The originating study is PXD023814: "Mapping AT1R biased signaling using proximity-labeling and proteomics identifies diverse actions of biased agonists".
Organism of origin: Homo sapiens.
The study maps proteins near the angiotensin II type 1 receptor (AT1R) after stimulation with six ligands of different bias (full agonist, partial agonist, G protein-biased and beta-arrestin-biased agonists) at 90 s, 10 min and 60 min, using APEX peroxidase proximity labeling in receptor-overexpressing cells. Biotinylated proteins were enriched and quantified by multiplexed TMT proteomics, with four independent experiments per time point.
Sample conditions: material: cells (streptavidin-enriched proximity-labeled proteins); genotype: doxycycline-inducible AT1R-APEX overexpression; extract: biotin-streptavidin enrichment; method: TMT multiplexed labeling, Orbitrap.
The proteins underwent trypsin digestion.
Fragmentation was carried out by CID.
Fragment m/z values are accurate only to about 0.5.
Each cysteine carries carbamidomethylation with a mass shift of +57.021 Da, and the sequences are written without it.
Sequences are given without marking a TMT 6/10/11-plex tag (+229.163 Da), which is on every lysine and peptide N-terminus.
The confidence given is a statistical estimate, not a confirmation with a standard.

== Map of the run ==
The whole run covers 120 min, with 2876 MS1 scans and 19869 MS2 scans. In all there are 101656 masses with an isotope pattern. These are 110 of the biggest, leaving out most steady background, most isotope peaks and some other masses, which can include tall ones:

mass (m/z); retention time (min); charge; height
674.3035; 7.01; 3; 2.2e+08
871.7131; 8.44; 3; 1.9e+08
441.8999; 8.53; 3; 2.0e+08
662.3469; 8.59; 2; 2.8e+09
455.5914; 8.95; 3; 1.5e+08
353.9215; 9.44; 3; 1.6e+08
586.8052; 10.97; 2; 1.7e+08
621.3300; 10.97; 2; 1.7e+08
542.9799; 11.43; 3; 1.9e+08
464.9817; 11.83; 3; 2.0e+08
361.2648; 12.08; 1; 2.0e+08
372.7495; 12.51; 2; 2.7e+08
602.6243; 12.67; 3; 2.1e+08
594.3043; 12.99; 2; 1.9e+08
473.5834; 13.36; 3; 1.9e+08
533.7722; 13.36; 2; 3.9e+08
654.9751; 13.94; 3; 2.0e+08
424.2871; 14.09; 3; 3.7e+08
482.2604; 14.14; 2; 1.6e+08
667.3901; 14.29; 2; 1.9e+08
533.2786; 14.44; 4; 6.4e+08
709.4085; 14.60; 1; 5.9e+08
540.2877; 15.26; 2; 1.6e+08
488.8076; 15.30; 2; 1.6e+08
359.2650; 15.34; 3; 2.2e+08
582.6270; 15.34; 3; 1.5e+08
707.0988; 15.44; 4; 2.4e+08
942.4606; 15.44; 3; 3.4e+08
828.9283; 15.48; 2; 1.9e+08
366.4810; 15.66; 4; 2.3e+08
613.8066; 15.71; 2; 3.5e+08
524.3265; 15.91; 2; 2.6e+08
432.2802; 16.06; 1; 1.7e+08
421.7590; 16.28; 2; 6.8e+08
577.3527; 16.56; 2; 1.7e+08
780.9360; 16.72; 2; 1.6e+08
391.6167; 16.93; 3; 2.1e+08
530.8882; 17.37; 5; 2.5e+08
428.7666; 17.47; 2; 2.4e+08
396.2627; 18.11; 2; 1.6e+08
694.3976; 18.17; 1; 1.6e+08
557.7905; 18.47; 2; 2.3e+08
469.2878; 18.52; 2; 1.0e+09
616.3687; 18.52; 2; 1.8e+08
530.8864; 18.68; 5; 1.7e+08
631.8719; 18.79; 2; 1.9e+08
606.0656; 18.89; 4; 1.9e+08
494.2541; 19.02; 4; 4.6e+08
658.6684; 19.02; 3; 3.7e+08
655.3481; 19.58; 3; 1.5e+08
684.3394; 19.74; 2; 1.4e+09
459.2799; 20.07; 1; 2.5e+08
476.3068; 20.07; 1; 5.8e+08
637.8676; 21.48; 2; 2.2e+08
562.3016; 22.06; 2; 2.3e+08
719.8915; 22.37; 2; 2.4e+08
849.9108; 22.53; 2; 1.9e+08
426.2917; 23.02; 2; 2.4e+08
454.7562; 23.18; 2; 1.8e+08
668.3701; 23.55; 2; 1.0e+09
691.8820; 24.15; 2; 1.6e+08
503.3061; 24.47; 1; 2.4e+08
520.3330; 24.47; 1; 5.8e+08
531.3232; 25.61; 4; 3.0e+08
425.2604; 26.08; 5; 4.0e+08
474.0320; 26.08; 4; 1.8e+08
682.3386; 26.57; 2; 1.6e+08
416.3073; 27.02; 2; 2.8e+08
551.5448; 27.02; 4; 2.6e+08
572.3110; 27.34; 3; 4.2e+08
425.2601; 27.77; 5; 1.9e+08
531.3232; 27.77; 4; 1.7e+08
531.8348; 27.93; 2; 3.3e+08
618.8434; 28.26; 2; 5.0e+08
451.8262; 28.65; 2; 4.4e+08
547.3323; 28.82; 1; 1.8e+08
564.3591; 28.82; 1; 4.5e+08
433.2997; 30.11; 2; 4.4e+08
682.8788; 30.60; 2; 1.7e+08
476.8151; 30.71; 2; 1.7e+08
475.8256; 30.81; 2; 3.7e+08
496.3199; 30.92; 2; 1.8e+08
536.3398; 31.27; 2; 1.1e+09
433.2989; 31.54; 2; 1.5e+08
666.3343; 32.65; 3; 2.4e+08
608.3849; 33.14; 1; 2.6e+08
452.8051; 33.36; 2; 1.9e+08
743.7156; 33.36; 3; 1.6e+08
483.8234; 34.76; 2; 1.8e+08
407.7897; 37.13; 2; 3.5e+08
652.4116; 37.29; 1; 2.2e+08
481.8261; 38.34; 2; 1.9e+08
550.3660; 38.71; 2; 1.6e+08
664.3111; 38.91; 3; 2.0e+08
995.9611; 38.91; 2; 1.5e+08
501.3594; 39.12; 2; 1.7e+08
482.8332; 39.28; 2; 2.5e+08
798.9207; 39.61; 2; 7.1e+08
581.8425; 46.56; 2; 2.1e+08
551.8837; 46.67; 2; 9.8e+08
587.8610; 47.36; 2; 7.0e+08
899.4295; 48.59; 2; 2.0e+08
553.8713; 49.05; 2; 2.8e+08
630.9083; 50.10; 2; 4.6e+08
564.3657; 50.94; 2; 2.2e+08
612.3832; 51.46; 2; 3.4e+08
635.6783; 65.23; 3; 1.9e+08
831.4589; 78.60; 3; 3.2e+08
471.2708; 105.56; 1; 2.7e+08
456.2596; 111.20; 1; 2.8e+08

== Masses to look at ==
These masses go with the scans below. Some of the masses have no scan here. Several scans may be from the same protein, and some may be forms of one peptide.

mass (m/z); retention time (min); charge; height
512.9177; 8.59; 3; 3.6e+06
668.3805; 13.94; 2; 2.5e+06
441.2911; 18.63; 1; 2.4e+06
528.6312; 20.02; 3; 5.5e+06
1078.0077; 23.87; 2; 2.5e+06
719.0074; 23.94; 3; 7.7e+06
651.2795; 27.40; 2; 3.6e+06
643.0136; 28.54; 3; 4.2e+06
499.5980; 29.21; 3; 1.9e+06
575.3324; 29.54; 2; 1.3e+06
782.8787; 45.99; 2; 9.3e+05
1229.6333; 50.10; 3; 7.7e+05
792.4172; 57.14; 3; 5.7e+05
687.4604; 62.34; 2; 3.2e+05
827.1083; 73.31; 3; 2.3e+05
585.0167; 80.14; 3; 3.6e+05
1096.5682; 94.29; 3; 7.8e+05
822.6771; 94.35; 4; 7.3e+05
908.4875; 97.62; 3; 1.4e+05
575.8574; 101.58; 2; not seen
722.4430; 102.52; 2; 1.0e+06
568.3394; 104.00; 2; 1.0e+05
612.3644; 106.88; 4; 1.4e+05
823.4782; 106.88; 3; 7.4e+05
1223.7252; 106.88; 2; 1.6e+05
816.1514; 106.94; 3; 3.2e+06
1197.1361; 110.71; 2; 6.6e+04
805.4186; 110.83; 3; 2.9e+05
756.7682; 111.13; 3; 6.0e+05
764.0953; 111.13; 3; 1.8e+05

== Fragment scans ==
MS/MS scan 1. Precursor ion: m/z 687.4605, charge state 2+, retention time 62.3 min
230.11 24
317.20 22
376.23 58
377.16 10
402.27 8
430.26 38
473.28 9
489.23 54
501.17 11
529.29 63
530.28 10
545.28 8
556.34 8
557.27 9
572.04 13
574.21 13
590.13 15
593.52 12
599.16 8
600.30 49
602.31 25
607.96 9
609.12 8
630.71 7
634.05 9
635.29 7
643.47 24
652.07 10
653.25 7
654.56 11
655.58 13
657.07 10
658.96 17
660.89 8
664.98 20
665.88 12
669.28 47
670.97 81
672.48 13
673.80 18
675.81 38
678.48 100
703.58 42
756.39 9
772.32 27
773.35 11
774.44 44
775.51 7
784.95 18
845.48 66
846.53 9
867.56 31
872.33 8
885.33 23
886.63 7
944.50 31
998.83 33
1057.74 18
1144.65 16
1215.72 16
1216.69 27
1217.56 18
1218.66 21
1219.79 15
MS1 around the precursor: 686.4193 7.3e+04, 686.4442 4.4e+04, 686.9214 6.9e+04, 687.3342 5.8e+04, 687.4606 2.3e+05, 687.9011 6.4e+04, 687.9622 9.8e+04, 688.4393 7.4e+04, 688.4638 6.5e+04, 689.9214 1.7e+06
Interpreted peaks: 317.20 = b1, 376.23 = y1, 377.16 = y1 iso1, 402.27 = a2, 430.26 = b2, 489.23 = y2, 501.17 = a3, 529.29 = b3, 530.28 = b3 iso1, 600.30 = b4, 602.31 = y3, 678.48 = precursor-H2O 2+, 703.58 = y4, 756.39 = y5-H2O, 772.32 = b6, 773.35 = b6 iso1, 774.44 = y5, 775.51 = y5 iso1, 845.48 = y6, 846.53 = y6 iso1, 867.56 = b7-H2O, 885.33 = b7, 944.50 = y7, 1057.74 = y8
Plausible peptides: {"SLVAATLLK": "99%"}
Protein: Asparagine synthetase [glutamine-hydrolyzing] (ASNS, P08243)

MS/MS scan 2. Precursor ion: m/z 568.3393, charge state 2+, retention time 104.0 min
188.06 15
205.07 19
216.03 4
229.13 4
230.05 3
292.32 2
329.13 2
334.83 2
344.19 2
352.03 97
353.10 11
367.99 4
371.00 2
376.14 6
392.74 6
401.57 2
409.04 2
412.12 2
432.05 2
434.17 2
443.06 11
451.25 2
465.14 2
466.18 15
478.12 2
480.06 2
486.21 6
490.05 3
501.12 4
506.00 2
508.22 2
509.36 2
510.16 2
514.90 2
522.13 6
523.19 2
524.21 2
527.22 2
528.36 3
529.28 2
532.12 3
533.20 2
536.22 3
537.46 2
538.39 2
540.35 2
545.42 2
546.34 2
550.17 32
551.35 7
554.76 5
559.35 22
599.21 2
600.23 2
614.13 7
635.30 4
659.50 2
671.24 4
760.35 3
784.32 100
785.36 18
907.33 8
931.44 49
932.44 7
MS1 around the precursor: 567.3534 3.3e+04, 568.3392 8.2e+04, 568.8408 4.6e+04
Interpreted peaks: 205.07 = y1, 352.03 = y2, 353.10 = y2 iso1, 465.14 = y3, 501.12 = b3, 522.13 = y4, 523.19 = y4 iso1, 559.35 = precursor-H2O 2+, 614.13 = b4, 635.30 = y5, 671.24 = b5, 784.32 = b6, 785.36 = b6 iso1, 931.44 = b7, 932.44 = b7 iso1
Plausible peptides: {"TGLLGIFW": "98%"}
Protein: Protein kish-A (TMEM167A, Q8TBQ9)

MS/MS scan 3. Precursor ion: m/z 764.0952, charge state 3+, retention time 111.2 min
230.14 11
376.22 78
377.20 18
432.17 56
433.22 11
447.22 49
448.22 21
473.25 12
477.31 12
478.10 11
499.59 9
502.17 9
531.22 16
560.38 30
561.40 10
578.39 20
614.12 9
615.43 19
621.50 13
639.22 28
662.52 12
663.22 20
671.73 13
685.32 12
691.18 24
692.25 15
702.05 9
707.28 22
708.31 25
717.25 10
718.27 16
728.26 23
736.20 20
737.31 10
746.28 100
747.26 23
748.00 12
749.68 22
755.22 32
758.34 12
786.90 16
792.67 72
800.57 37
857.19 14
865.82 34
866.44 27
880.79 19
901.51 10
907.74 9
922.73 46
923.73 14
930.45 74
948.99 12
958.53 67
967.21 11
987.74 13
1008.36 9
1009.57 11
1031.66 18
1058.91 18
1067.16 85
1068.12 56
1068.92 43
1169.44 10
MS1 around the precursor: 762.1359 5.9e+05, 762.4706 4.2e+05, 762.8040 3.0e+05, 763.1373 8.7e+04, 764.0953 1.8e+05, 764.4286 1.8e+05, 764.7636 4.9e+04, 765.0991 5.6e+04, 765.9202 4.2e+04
Interpreted peaks: 376.22 = y1, 377.20 = y1 iso1, 432.17 = b2, 433.22 = b2 iso1, 477.31 = y2, 531.22 = b3, 560.38 = y3-H2O, 578.39 = y3, 717.25 = b4, 758.34 = precursor-H2O 3+, 800.57 = b12 2+, 857.19 = b13 2+, 880.79 = y13 2+, 907.74 = b14 2+, 930.45 = y14 2+, 948.99 = b15-H2O 2+, 987.74 = y15 2+, 1008.36 = b7
Plausible peptides: {"SDVWSFGILLTELTTK, carrying a sodium ion in place of a proton (+21.982 Da) at an undetermined site": "90%"}
Protein: Proto-oncogene tyrosine-protein kinase Src (SRC, P12931)

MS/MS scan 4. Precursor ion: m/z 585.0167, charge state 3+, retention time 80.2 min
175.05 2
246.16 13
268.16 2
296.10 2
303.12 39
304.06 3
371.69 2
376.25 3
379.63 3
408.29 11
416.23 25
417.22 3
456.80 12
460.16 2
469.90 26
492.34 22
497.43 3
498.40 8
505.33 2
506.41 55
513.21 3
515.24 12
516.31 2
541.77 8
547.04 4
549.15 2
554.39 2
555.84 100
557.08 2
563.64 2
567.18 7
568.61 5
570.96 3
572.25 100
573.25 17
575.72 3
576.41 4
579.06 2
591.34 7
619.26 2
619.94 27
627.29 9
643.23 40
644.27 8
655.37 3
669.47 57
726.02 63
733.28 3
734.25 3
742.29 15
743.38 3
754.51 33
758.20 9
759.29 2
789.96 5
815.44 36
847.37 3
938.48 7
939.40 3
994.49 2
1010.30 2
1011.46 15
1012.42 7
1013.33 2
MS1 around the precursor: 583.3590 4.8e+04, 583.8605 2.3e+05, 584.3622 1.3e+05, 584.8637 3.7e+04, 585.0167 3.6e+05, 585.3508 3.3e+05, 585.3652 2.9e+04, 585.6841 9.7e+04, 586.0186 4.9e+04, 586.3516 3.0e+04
Interpreted peaks: 175.05 = y1, 246.16 = y2, 303.12 = y3, 371.69 = y8 2+, 408.29 = b6 2+, 416.23 = y4, 417.22 = y4 iso1, 456.80 = b7 2+, 469.90 = y10 2+, 498.40 = y11 2+, 506.41 = b8 2+, 513.21 = b3, 515.24 = y5, 516.31 = y5 iso1, 555.84 = b9 2+, 572.25 = y6, 573.25 = y6 iso1, 591.34 = b10 2+, 619.94 = b11 2+, 627.29 = b4, 643.23 = y7, 644.27 = y7 iso1, 669.47 = b12 2+, 726.02 = b13 2+, 742.29 = y8, 743.38 = y8 iso1, 754.51 = b14 2+, 758.20 = b5, 759.29 = b5 iso1, 789.96 = b15 2+, 815.44 = b6, 938.48 = y10, 939.40 = y10 iso1, 994.49 = b8-NH3, 1011.46 = b8, 1012.42 = b8 iso1
Plausible peptides: {"IGLNMGPVVAGVIGAR": "99%"}
Protein: Adenylate cyclase type 6 (ADCY6, O43306)

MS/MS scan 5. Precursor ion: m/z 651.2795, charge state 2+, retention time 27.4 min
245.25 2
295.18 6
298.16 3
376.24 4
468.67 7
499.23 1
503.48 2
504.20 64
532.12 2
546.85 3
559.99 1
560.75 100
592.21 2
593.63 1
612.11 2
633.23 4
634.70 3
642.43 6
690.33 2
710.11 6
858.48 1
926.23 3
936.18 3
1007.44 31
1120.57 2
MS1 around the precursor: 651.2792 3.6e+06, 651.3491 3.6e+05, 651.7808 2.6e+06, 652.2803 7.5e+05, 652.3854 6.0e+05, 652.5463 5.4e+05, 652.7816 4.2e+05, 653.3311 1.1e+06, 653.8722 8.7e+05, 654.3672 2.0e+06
Interpreted peaks: 295.18 = y2, 592.21 = y5, 642.43 = precursor-H2O 2+, 710.11 = b3, 936.18 = b5, 1007.44 = b6
Plausible peptides: {"CCCPEALY": "99%"}
Protein: Lipolysis-stimulated lipoprotein receptor (LSR, Q86X29)

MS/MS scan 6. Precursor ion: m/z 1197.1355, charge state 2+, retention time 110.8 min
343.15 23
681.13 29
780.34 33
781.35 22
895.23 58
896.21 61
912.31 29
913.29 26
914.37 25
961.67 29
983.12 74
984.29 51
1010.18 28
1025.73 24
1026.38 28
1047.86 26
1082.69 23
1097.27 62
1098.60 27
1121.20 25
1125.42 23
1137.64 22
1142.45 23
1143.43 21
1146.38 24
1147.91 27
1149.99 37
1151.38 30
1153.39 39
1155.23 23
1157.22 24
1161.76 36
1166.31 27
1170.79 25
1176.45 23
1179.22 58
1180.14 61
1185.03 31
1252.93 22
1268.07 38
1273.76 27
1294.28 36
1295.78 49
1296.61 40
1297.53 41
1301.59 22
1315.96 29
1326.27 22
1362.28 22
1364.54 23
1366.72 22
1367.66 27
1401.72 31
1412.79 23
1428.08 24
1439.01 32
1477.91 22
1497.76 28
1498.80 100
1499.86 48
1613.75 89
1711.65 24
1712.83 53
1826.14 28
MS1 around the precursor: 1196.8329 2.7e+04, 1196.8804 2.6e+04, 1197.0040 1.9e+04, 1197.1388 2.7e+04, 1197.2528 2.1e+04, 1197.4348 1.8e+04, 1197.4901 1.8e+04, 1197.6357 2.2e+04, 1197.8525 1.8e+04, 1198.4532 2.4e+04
Interpreted peaks: 343.15 = b1, 681.13 = b4, 780.34 = b5, 781.35 = b5 iso1, 895.23 = b6, 912.31 = y8, 983.12 = y9, 984.29 = y9 iso1, 1026.38 = b7, 1097.27 = b8, 1151.38 = b9-NH3, 1711.65 = y16
Plausible peptides: {"LPQLVDMAAQIASGMAYVER selected as M+1": "95%"}
Protein: Proto-oncogene tyrosine-protein kinase Src (SRC, P12931)

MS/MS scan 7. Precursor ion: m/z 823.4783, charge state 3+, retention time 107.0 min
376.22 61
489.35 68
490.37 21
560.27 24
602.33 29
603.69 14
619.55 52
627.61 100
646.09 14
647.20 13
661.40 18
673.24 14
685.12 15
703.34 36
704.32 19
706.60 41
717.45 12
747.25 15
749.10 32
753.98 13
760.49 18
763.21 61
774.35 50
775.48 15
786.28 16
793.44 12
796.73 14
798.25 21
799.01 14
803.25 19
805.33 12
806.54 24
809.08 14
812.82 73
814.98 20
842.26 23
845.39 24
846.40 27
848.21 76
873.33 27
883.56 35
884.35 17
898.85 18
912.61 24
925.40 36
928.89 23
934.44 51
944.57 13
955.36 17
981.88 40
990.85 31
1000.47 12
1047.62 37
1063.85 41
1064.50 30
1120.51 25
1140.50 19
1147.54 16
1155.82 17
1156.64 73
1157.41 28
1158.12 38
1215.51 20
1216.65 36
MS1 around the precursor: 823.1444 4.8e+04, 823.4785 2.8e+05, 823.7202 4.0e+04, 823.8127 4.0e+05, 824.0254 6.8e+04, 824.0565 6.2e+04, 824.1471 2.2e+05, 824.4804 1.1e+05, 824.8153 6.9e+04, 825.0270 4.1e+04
Interpreted peaks: nothing assigned
Plausible peptides: unassigned

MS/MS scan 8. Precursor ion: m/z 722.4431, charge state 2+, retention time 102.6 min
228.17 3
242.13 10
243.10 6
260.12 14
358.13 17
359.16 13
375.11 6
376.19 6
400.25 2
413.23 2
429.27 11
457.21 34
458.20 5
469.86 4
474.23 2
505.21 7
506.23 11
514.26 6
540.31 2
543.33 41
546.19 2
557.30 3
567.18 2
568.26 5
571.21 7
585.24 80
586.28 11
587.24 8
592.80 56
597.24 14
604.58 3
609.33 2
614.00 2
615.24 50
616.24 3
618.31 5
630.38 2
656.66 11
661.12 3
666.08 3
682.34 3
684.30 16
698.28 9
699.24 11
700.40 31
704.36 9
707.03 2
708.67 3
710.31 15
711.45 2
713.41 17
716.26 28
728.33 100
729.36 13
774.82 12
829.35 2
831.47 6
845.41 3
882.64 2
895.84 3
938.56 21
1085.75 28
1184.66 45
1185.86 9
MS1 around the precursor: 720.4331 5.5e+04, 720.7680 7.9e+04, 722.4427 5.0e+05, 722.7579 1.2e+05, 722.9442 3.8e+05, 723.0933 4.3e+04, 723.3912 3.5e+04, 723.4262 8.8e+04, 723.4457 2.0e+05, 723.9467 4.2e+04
Interpreted peaks: nothing assigned
Plausible peptides: unknown

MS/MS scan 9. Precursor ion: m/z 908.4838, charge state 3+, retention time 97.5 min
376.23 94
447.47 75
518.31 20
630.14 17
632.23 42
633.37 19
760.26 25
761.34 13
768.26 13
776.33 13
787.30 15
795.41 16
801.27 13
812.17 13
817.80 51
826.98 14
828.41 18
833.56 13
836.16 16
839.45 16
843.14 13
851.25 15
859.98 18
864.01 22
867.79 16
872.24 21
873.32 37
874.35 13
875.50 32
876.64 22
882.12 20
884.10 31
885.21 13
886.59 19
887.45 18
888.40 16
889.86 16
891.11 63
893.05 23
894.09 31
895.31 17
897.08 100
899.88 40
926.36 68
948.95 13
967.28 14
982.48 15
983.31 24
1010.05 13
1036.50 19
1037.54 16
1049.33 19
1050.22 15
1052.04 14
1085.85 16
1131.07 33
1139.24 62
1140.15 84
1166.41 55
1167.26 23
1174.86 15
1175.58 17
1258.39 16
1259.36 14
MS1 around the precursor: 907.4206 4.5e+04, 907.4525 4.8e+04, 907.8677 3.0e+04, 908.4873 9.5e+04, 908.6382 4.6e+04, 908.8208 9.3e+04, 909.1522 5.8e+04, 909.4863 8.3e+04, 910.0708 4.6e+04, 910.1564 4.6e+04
Interpreted peaks: 376.23 = y1, 447.47 = y2, 518.31 = y3, 630.14 = b9 2+, 632.23 = y4, 633.37 = y4 iso1, 760.26 = y5, 761.34 = y5 iso1, 801.27 = b5, 873.32 = y6, 874.35 = y6 iso1, 926.36 = b13 2+, 982.48 = b14 2+, 1036.50 = y7, 1037.54 = y7 iso1, 1139.24 = b17 2+, 1174.86 = b18 2+, 1258.39 = b9, 1259.36 = b9 iso1
Plausible peptides: {"VMNNLGTWIDWQYLQNAAK": "98%"}
Protein: E3 ubiquitin-protein ligase ARIH2 (ARIH2, O95376)

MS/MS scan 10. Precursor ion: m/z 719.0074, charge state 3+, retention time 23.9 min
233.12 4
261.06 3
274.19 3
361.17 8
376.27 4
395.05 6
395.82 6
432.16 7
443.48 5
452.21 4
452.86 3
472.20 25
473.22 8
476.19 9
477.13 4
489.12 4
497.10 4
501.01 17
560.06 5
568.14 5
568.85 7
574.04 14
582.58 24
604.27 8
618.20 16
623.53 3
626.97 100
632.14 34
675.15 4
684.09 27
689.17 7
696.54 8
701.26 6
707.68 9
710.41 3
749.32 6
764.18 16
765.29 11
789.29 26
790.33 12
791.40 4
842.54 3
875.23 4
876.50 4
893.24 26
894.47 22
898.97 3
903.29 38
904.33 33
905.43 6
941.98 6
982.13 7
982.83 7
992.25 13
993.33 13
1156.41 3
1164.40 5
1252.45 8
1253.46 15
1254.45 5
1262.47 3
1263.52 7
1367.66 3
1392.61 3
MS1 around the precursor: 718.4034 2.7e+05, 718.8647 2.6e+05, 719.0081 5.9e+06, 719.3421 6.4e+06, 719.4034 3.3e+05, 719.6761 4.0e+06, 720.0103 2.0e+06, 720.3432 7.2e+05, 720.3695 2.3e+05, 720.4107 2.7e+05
Interpreted peaks: 274.19 = y2, 361.17 = y3, 472.20 = b3, 473.22 = b3 iso1, 476.19 = y4, 501.01 = b8 2+, 582.58 = b9 2+, 604.27 = y5, 618.20 = y10-NH3 2+ or y10-H2O 2+, 626.97 = y10 2+, 632.14 = b10 2+, 684.09 = y11 2+, 696.54 = b11 2+, 764.18 = y6, 789.29 = b6, 790.33 = b6 iso1, 842.54 = y14 2+, 893.24 = y7, 903.29 = b7, 992.25 = y8, 1252.45 = y10, 1262.47 = b10
Plausible peptides: {"AGNPGYNPYVECQDSVR": "99%"}
Protein: Lipolysis-stimulated lipoprotein receptor (LSR, Q86X29)

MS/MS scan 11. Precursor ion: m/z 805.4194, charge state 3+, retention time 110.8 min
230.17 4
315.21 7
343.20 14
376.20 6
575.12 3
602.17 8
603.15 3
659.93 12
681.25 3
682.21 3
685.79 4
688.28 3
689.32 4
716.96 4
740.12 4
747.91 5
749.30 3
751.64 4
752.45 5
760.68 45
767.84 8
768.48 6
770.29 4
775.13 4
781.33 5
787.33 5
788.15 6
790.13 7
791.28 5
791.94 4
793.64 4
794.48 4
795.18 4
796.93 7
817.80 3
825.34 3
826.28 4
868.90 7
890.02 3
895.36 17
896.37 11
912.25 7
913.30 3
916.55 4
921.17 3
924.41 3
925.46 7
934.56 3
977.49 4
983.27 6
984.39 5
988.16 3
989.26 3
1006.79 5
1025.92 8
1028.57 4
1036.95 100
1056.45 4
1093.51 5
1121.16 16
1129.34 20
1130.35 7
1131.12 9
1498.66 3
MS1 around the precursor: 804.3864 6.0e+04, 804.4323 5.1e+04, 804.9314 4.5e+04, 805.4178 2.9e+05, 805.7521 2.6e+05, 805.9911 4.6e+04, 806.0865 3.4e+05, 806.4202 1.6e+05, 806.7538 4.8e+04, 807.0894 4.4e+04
Interpreted peaks: 315.21 = a1, 343.20 = b1, 659.93 = b10 2+, 681.25 = b4, 749.30 = y14 2+, 817.80 = y15 2+, 825.34 = y7, 895.36 = y8-NH3, 896.37 = y8-NH3 iso1, 912.25 = y8, 913.30 = y8 iso1, 983.27 = y9, 988.16 = y18 2+, 1036.95 = y19 2+
Plausible peptides: {"LPQLVDMAAQIASGMAYVER with a sodium ion in place of a proton (+21.982 Da); the site is not settled": "90%"}
Protein: Proto-oncogene tyrosine-protein kinase Src (SRC, P12931)

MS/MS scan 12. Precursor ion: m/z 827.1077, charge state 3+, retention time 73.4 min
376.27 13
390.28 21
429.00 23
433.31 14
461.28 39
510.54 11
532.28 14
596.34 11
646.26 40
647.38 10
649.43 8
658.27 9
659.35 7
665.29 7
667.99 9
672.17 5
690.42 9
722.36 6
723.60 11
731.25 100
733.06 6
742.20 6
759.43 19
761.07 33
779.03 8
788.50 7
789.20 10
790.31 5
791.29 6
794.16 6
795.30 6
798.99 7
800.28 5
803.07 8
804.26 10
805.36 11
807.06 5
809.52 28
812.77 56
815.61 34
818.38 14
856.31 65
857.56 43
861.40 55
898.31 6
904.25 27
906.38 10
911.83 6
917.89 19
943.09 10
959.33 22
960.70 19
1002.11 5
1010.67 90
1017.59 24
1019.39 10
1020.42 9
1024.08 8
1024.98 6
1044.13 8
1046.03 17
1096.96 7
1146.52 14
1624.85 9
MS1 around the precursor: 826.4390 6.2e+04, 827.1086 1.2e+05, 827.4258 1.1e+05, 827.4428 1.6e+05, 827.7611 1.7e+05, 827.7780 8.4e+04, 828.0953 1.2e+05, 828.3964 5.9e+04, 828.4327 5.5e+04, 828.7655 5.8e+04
Interpreted peaks: 376.27 = y1, 429.00 = y5 2+, 433.31 = y2, 510.54 = y6 2+, 596.34 = y3, 649.43 = b11 2+, 658.27 = b5, 731.25 = b12 2+, 759.43 = y4, 761.07 = y10 2+, 795.30 = b7-NH3, 812.77 = b13 2+, 856.31 = y5, 861.40 = b14 2+, 911.83 = y13 2+, 959.33 = b8, 1019.39 = y6, 1024.08 = b16 2+, 1096.96 = y17 2+
Plausible peptides: {"GLGNSPGFPLQYYPYYGK": "99%"}
Protein: Sodium/potassium-transporting ATPase subunit beta-1 (ATP1B1, P05026)

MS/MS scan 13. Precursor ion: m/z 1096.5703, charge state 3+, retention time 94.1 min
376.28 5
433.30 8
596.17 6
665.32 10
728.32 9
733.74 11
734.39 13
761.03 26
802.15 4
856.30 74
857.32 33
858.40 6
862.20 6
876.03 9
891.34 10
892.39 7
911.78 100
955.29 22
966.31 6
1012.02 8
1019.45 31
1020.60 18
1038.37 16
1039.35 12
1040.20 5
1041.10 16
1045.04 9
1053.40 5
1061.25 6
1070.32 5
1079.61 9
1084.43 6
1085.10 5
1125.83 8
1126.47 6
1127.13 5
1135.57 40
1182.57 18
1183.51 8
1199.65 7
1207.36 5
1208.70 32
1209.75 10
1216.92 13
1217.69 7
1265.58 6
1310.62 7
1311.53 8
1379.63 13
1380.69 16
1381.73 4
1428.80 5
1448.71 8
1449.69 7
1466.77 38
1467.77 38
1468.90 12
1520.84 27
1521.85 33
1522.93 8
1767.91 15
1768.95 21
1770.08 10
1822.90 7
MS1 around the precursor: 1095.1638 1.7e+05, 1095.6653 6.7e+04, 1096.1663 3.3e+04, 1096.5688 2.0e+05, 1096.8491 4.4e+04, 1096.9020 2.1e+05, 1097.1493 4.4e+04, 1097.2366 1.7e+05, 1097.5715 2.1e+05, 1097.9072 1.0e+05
Against scan 12, the neutral mass is about 808.39 Da heavier. Recurring here: that scan's y1, y2, y3, y5, y6, y10 2+ and y13 2+. Moved by the same mass, divided by the ion's charge: scan 12's b5 to 1466.77 (b12 here), b8 to 1767.91 (b15 here), b11 2+ to 1053.40 (b18 2+ here), b12 2+ to 1135.57 (b19 2+ here), b13 2+ to 1216.92 (b20 2+ here).
Interpreted peaks: 376.28 = y1, 433.30 = y2, 596.17 = y3, 728.32 = b5, 733.74 = b12 2+, 761.03 = y10 2+, 802.15 = b14-H2O 2+, 856.30 = y5, 857.32 = y5 iso1, 891.34 = b6, 892.39 = b6 iso1, 911.78 = y13 2+, 955.29 = y14 2+, 1012.02 = y15 2+, 1019.45 = y6, 1020.60 = y6 iso1, 1038.37 = b7, 1039.35 = b7 iso1, 1045.04 = b18-H2O 2+ or b18-NH3 2+, 1053.40 = b18 2+, 1125.83 = y18 2+, 1135.57 = b19 2+, 1182.57 = y7, 1183.51 = y7 iso1, 1208.70 = b9, 1209.75 = b9 iso1, 1216.92 = b20 2+, 1265.58 = b10, 1310.62 = y8, 1379.63 = b11, 1448.71 = b12-H2O, 1466.77 = b12, 1467.77 = b12 iso1, 1520.84 = y10, 1767.91 = b15
Plausible peptides: {"VGNVEYFGLGNSPGFPLQYYPYYGK": "99%"}
Protein: Sodium/potassium-transporting ATPase subunit beta-1 (ATP1B1, P05026)

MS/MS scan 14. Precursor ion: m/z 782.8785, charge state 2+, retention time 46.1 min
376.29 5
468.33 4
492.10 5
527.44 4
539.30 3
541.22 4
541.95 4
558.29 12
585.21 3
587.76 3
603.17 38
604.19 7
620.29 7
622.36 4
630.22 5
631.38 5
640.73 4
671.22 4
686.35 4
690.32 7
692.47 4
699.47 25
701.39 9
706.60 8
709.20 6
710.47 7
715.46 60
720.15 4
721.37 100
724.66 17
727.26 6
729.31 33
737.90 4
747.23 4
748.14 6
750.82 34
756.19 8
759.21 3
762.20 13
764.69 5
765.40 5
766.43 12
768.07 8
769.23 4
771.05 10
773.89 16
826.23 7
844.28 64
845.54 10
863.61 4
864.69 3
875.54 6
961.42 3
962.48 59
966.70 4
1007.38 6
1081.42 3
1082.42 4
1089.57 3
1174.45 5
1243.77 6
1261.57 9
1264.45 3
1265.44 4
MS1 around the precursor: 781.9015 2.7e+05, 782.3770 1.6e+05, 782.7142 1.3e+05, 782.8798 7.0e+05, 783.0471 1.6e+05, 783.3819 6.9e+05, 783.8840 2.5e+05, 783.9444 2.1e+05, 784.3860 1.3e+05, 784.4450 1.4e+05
Interpreted peaks: 541.22 = b3-NH3, 558.29 = b3, 585.21 = y5-H2O, 603.17 = y5, 604.19 = y5 iso1, 690.32 = y6, 721.37 = b4, 747.23 = y7, 773.89 = precursor-H2O 2+, 844.28 = y8, 875.54 = b6, 962.48 = b7, 1007.38 = y9, 1174.45 = b9, 1261.57 = b10, 1264.45 = y11
Plausible peptides: {"AEQYPGSPDSWV": "99%"}
Protein: Plakophilin-4 (PKP4, Q99569)

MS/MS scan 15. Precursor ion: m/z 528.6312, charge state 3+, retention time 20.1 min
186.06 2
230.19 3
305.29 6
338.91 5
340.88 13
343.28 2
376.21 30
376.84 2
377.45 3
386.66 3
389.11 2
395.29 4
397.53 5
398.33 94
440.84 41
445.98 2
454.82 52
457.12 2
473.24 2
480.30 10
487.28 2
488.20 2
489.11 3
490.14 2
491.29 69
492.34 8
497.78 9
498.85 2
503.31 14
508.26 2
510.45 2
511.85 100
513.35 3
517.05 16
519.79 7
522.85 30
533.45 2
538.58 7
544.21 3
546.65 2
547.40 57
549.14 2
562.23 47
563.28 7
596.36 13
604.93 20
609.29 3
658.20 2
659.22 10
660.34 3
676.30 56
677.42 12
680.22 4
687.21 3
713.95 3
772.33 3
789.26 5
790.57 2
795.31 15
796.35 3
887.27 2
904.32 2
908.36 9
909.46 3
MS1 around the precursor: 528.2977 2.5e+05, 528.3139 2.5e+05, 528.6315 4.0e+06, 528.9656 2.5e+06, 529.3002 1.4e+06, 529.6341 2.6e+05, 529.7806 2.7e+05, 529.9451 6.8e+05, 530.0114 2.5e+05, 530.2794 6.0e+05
Interpreted peaks: 340.88 = b4 2+, 343.28 = b1, 376.21 = y1, 395.29 = y5 2+, 398.33 = b5 2+, 454.82 = b6 2+, 473.24 = y2-H2O, 480.30 = b2, 491.29 = y2, 492.34 = y2 iso1, 511.85 = b7 2+, 522.85 = precursor-H2O 3+, 547.40 = b8 2+, 562.23 = y3, 563.28 = y3 iso1, 604.93 = b9 2+, 609.29 = b3, 659.22 = y4-NH3, 660.34 = y4-NH3 iso1, 676.30 = y4, 677.42 = y4 iso1, 680.22 = b4, 772.33 = y5-NH3, 795.31 = b5, 796.35 = b5 iso1, 908.36 = b6, 909.46 = b6 iso1
Plausible peptides: {"IHEADINADK": "99%"}
Protein: Serine incorporator 3 (SERINC3, Q13530)

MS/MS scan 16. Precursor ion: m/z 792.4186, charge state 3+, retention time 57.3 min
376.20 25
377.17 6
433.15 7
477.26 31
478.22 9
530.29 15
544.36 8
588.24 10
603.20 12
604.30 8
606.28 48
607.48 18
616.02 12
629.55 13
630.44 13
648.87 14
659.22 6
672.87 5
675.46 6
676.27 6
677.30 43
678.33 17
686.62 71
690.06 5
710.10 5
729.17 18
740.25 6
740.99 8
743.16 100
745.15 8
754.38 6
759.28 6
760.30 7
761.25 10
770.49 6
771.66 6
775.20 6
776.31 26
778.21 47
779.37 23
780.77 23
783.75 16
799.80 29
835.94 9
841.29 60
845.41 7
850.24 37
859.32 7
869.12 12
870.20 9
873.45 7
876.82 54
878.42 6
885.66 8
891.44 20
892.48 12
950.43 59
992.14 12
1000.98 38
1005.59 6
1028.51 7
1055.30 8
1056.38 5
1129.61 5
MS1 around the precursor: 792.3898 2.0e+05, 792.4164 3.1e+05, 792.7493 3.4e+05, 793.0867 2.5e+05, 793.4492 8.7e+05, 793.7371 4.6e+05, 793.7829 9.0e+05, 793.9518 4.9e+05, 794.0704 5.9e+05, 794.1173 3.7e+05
Interpreted peaks: 376.20 = y1, 377.17 = y1 iso1, 477.26 = y2, 478.22 = y2 iso1, 588.24 = y3-H2O, 603.20 = b3, 606.28 = y3, 607.48 = y3 iso1, 659.22 = y4-H2O, 677.30 = y4, 678.33 = y4 iso1, 686.62 = b9 2+, 743.16 = b10 2+, 760.30 = y5-H2O, 778.21 = y5, 779.37 = y5 iso1, 799.80 = b11 2+, 850.24 = b12 2+, 873.45 = y6-H2O, 891.44 = y6, 892.48 = y6 iso1, 950.43 = b14 2+, 1000.98 = b15 2+
Plausible peptides: {"EEDEHPYELLLTAETK": "99%"}
Protein: Ankyrin repeat and SAM domain-containing protein 1A (ANKS1A, Q92625)

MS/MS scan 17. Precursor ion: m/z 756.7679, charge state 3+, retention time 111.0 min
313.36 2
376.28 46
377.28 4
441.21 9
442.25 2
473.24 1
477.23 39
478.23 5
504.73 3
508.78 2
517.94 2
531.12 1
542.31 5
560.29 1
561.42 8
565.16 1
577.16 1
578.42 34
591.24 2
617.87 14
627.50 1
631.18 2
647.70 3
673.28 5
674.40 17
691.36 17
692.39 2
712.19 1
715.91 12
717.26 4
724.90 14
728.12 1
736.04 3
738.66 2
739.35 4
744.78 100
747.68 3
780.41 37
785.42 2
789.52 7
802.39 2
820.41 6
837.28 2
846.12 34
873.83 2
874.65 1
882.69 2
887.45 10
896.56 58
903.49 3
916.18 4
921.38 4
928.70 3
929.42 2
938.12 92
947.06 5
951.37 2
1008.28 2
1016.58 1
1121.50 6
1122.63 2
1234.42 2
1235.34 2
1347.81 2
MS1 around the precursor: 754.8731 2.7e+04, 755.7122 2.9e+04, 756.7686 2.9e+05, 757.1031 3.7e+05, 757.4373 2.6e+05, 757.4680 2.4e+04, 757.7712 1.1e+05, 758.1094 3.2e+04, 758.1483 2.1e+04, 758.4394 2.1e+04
Compared with scan 3, this peptide measures about 21.98 Da lighter. Shared peaks include that scan's b4, b7, y1, y2 and y3. Shifted by that mass, divided by the ion's charge: that scan's b12 2+ to 789.52, b13 2+ to 846.12, b14 2+ to 896.56.
Interpreted peaks: 376.28 = y1, 377.28 = y1 iso1, 477.23 = y2, 478.23 = y2 iso1, 517.94 = y7 2+, 561.42 = b8 2+, 578.42 = y3, 617.87 = b9 2+, 673.28 = y4-H2O, 674.40 = b10 2+, 691.36 = y4, 692.39 = y4 iso1, 715.91 = b11-H2O 2+, 717.26 = b4, 724.90 = b11 2+, 780.41 = b12-H2O 2+, 789.52 = b12 2+, 802.39 = y5-H2O, 820.41 = y5, 846.12 = b13 2+, 887.45 = b14-H2O 2+, 896.56 = b14 2+, 903.49 = y6-H2O, 921.38 = y6, 938.12 = b15-H2O 2+, 947.06 = b15 2+, 951.37 = b6, 1008.28 = b7, 1121.50 = b8, 1122.63 = b8 iso1, 1347.81 = b10
Plausible peptides: {"SDVWSFGILLTELTTK": "99%"}
Protein: Proto-oncogene tyrosine-protein kinase Src (SRC, P12931)

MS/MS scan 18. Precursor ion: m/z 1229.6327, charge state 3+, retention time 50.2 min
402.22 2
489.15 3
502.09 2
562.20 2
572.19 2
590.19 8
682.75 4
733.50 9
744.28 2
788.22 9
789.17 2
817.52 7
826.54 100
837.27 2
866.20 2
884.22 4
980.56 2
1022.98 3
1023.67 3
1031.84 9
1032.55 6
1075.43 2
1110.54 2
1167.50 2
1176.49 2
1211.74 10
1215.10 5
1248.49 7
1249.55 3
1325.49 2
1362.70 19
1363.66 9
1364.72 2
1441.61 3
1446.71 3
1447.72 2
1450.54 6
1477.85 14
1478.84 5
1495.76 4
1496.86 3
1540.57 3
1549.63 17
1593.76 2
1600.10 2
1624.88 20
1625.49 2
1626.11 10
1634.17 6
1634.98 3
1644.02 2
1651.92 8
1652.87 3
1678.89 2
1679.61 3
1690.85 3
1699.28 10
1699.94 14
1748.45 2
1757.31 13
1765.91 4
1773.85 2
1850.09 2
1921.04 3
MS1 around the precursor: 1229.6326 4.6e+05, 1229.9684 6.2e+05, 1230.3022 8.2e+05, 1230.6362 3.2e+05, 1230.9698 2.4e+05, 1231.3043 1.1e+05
Interpreted peaks: 402.22 = b2, 489.15 = b3, 590.19 = b4, 733.50 = y13 2+, 788.22 = y22 3+ or b6, 826.54 = y15 2+ or y24 3+, 884.22 = y16 2+, 1031.84 = y19 2+, 1110.54 = b9, 1211.74 = b10, 1450.54 = y28 2+, 1477.85 = b14-H2O, 1495.76 = b14, 1496.86 = b14 iso1, 1549.63 = y30 2+, 1624.88 = b15, 1651.92 = y15, 1652.87 = y15 iso1, 1699.28 = b32 2+, 1757.31 = b33 2+, 1850.09 = b17, 1921.04 = b18
Plausible peptides: {"TASTPTPPQTGGGLEPQAN(deam)GETPQVAVIVRPDDR": "98%"}
Protein: Eukaryotic translation initiation factor 4 gamma 1 (EIF4G1, Q04637)

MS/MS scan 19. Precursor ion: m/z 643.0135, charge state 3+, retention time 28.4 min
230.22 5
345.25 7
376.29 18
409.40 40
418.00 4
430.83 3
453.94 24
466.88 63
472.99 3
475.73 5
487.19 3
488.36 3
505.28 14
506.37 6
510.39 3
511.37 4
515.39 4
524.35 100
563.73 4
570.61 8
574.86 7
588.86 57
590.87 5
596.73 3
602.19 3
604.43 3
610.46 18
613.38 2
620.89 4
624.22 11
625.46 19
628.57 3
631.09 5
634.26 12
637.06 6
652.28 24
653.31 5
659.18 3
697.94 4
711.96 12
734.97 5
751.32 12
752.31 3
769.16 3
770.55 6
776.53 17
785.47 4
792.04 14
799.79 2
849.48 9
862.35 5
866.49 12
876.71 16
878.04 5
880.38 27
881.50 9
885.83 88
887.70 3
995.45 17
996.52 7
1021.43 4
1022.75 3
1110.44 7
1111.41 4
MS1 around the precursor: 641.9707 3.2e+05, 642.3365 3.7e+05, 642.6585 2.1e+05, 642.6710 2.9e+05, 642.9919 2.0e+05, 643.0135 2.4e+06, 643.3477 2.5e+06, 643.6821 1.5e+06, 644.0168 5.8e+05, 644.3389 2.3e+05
Interpreted peaks: 345.25 = b1, 376.29 = y1 or y4 2+, 409.40 = b3 2+, 466.88 = b4 2+, 505.28 = y2, 506.37 = y2 iso1, 524.35 = b5 2+, 588.86 = b6 2+, 613.38 = y8 2+, 634.26 = y3-H2O, 652.28 = y3, 653.31 = y3 iso1, 711.96 = b8 2+, 751.32 = y4, 752.31 = y4 iso1, 776.53 = b9 2+, 792.04 = y9 2+, 880.38 = y5, 881.50 = y5 iso1, 995.45 = y6, 996.52 = y6 iso1, 1110.44 = y7, 1111.41 = y7 iso1
Plausible peptides: {"DKDDDEVFEK": "99%"}
Protein: Eukaryotic translation initiation factor 4 gamma 1 (EIF4G1, Q04637)

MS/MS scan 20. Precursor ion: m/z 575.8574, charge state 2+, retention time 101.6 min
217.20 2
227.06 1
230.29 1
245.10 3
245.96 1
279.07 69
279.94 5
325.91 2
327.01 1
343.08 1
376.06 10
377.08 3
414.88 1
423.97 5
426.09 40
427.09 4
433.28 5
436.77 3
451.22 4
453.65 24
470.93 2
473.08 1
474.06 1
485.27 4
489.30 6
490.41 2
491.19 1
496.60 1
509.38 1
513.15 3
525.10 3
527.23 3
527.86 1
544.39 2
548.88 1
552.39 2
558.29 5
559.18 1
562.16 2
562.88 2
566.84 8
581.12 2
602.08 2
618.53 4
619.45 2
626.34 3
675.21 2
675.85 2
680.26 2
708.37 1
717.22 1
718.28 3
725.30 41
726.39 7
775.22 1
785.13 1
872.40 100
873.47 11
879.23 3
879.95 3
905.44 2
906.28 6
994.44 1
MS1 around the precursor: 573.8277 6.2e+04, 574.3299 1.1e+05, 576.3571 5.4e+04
Interpreted peaks: 279.07 = y2, 426.09 = y3, 427.09 = y3 iso1, 485.27 = a3, 513.15 = b3, 525.10 = y4, 566.84 = precursor-H2O 2+, 626.34 = b4, 725.30 = b5, 726.39 = b5 iso1, 872.40 = b6, 873.47 = b6 iso1
Plausible peptides: {"LGLLVFPY": "95%"}
Protein: Protein YIF1A (YIF1A, O95070)

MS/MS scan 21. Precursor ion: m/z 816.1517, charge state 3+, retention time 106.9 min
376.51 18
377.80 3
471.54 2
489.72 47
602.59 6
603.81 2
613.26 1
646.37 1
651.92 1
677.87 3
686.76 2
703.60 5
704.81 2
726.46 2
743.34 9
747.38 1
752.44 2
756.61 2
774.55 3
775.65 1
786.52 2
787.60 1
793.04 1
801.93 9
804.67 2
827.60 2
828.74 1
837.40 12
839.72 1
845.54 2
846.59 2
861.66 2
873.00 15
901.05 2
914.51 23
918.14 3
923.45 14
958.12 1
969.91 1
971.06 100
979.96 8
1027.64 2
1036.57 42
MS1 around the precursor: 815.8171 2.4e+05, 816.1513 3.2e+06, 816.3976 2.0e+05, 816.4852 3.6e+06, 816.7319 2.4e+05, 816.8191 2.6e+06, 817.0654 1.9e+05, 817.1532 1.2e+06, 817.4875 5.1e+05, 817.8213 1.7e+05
Compared with scan 1, the neutral mass is about 1072.53 Da heavier. The peaks in common include scan 1's y1, y2, y3, y4 and y5.
Interpreted peaks: 376.51 = y1, 489.72 = y2, 602.59 = y3, 703.60 = y4, 743.34 = b13-H2O 2+, 756.61 = y5-H2O, 774.55 = y5, 775.65 = y5 iso1, 786.52 = b5, 787.60 = b5 iso1, 801.93 = b14 2+, 827.60 = y6-H2O, 837.40 = b15 2+, 923.45 = b17 2+, 979.96 = b18 2+, 1036.57 = b19 2+
Plausible peptides: {"IGCLLSGGLDSSLVAATLLK": "90%"}
Protein: Asparagine synthetase [glutamine-hydrolyzing] (ASNS, P08243)

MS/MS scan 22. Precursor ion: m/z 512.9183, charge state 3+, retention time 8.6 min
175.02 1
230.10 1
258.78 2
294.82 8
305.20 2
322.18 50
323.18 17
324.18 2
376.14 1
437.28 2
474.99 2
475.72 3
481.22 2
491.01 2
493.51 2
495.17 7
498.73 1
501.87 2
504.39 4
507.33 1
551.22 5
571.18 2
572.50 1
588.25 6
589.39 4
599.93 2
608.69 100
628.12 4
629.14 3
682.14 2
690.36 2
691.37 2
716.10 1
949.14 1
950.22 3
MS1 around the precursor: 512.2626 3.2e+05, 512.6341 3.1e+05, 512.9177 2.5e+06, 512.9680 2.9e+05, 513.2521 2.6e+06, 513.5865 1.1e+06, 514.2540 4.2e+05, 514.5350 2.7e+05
Interpreted peaks: 294.82 = b3 2+, 305.20 = y2-NH3, 322.18 = y2, 551.22 = b7 2+, 588.25 = b3, 608.69 = b8 2+
Plausible peptides: {"SRDPHYDDFR": "75%"}
Protein: Lipolysis-stimulated lipoprotein receptor (LSR, Q86X29), if the peptide is right

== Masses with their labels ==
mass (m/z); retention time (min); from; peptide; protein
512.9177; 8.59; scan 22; SRDPHYDDFR (uncertain); LSR, if the peptide is right
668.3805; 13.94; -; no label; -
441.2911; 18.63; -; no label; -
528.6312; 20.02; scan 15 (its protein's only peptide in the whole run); IHEADINADK; SERINC3 (rests on one peptide)
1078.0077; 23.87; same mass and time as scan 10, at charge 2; AGNPGYNPYVECQDSVR; LSR
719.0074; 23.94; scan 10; AGNPGYNPYVECQDSVR; LSR
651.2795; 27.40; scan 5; CCCPEALY; LSR
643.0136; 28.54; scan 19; DKDDDEVFEK; EIF4G1
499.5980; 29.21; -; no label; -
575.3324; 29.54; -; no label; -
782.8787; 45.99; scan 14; AEQYPGSPDSWV; PKP4
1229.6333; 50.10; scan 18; TASTPTPPQTGGGLEPQAN(deam)GETPQVAVIVRPDDR; EIF4G1
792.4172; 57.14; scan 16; EEDEHPYELLLTAETK; ANKS1A
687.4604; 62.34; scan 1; SLVAATLLK; ASNS
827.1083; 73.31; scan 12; GLGNSPGFPLQYYPYYGK; ATP1B1
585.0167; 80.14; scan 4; IGLNMGPVVAGVIGAR; ADCY6
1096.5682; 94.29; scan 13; VGNVEYFGLGNSPGFPLQYYPYYGK; ATP1B1
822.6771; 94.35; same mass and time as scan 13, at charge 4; VGNVEYFGLGNSPGFPLQYYPYYGK; ATP1B1
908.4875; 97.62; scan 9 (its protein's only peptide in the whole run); VMNNLGTWIDWQYLQNAAK; ARIH2 (rests on one peptide)
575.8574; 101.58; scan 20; LGLLVFPY; YIF1A
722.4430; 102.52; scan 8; no label; -
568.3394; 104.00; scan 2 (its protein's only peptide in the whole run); TGLLGIFW; TMEM167A (rests on one peptide)
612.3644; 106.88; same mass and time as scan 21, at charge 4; IGCLLSGGLDSSLVAATLLK; ASNS
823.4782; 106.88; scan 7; no label; -
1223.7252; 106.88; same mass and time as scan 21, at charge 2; IGCLLSGGLDSSLVAATLLK; ASNS
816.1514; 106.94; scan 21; IGCLLSGGLDSSLVAATLLK; ASNS
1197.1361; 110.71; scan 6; LPQLVDMAAQIASGMAYVER selected as M+1; SRC
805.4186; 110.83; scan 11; LPQLVDMAAQIASGMAYVER + a sodium ion in place of a proton (+21.982 Da) (site open); SRC
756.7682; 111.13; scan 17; SDVWSFGILLTELTTK; SRC
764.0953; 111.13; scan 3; SDVWSFGILLTELTTK and a sodium ion in place of a proton (+21.982 Da), position not fixed by the fragments; SRC

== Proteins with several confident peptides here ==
- Scans 1 and 21: 2 peptides of Asparagine synthetase [glutamine-hydrolyzing] (ASNS, P08243). These scans cover residues 253-272 of its 561 residues.
- Scans 3, 6, 11 and 17: 2 peptides of Proto-oncogene tyrosine-protein kinase Src (SRC, P12931). These scans cover residues 363-382 and 446-461 of its 536 residues.
- Scans 5 and 10: 2 peptides of Lipolysis-stimulated lipoprotein receptor (LSR, Q86X29). These scans cover residues 155-171 and 302-309 of its 649 residues. Scan 22 may belong here too.
- Scans 12 and 13: 2 peptides of Sodium/potassium-transporting ATPase subunit beta-1 (ATP1B1, P05026). These scans cover residues 224-248 of its 303 residues.
- Scans 18 and 19: 2 peptides of Eukaryotic translation initiation factor 4 gamma 1 (EIF4G1, Q04637). These scans cover residues 202-235 and 854-863 of its 1599 residues.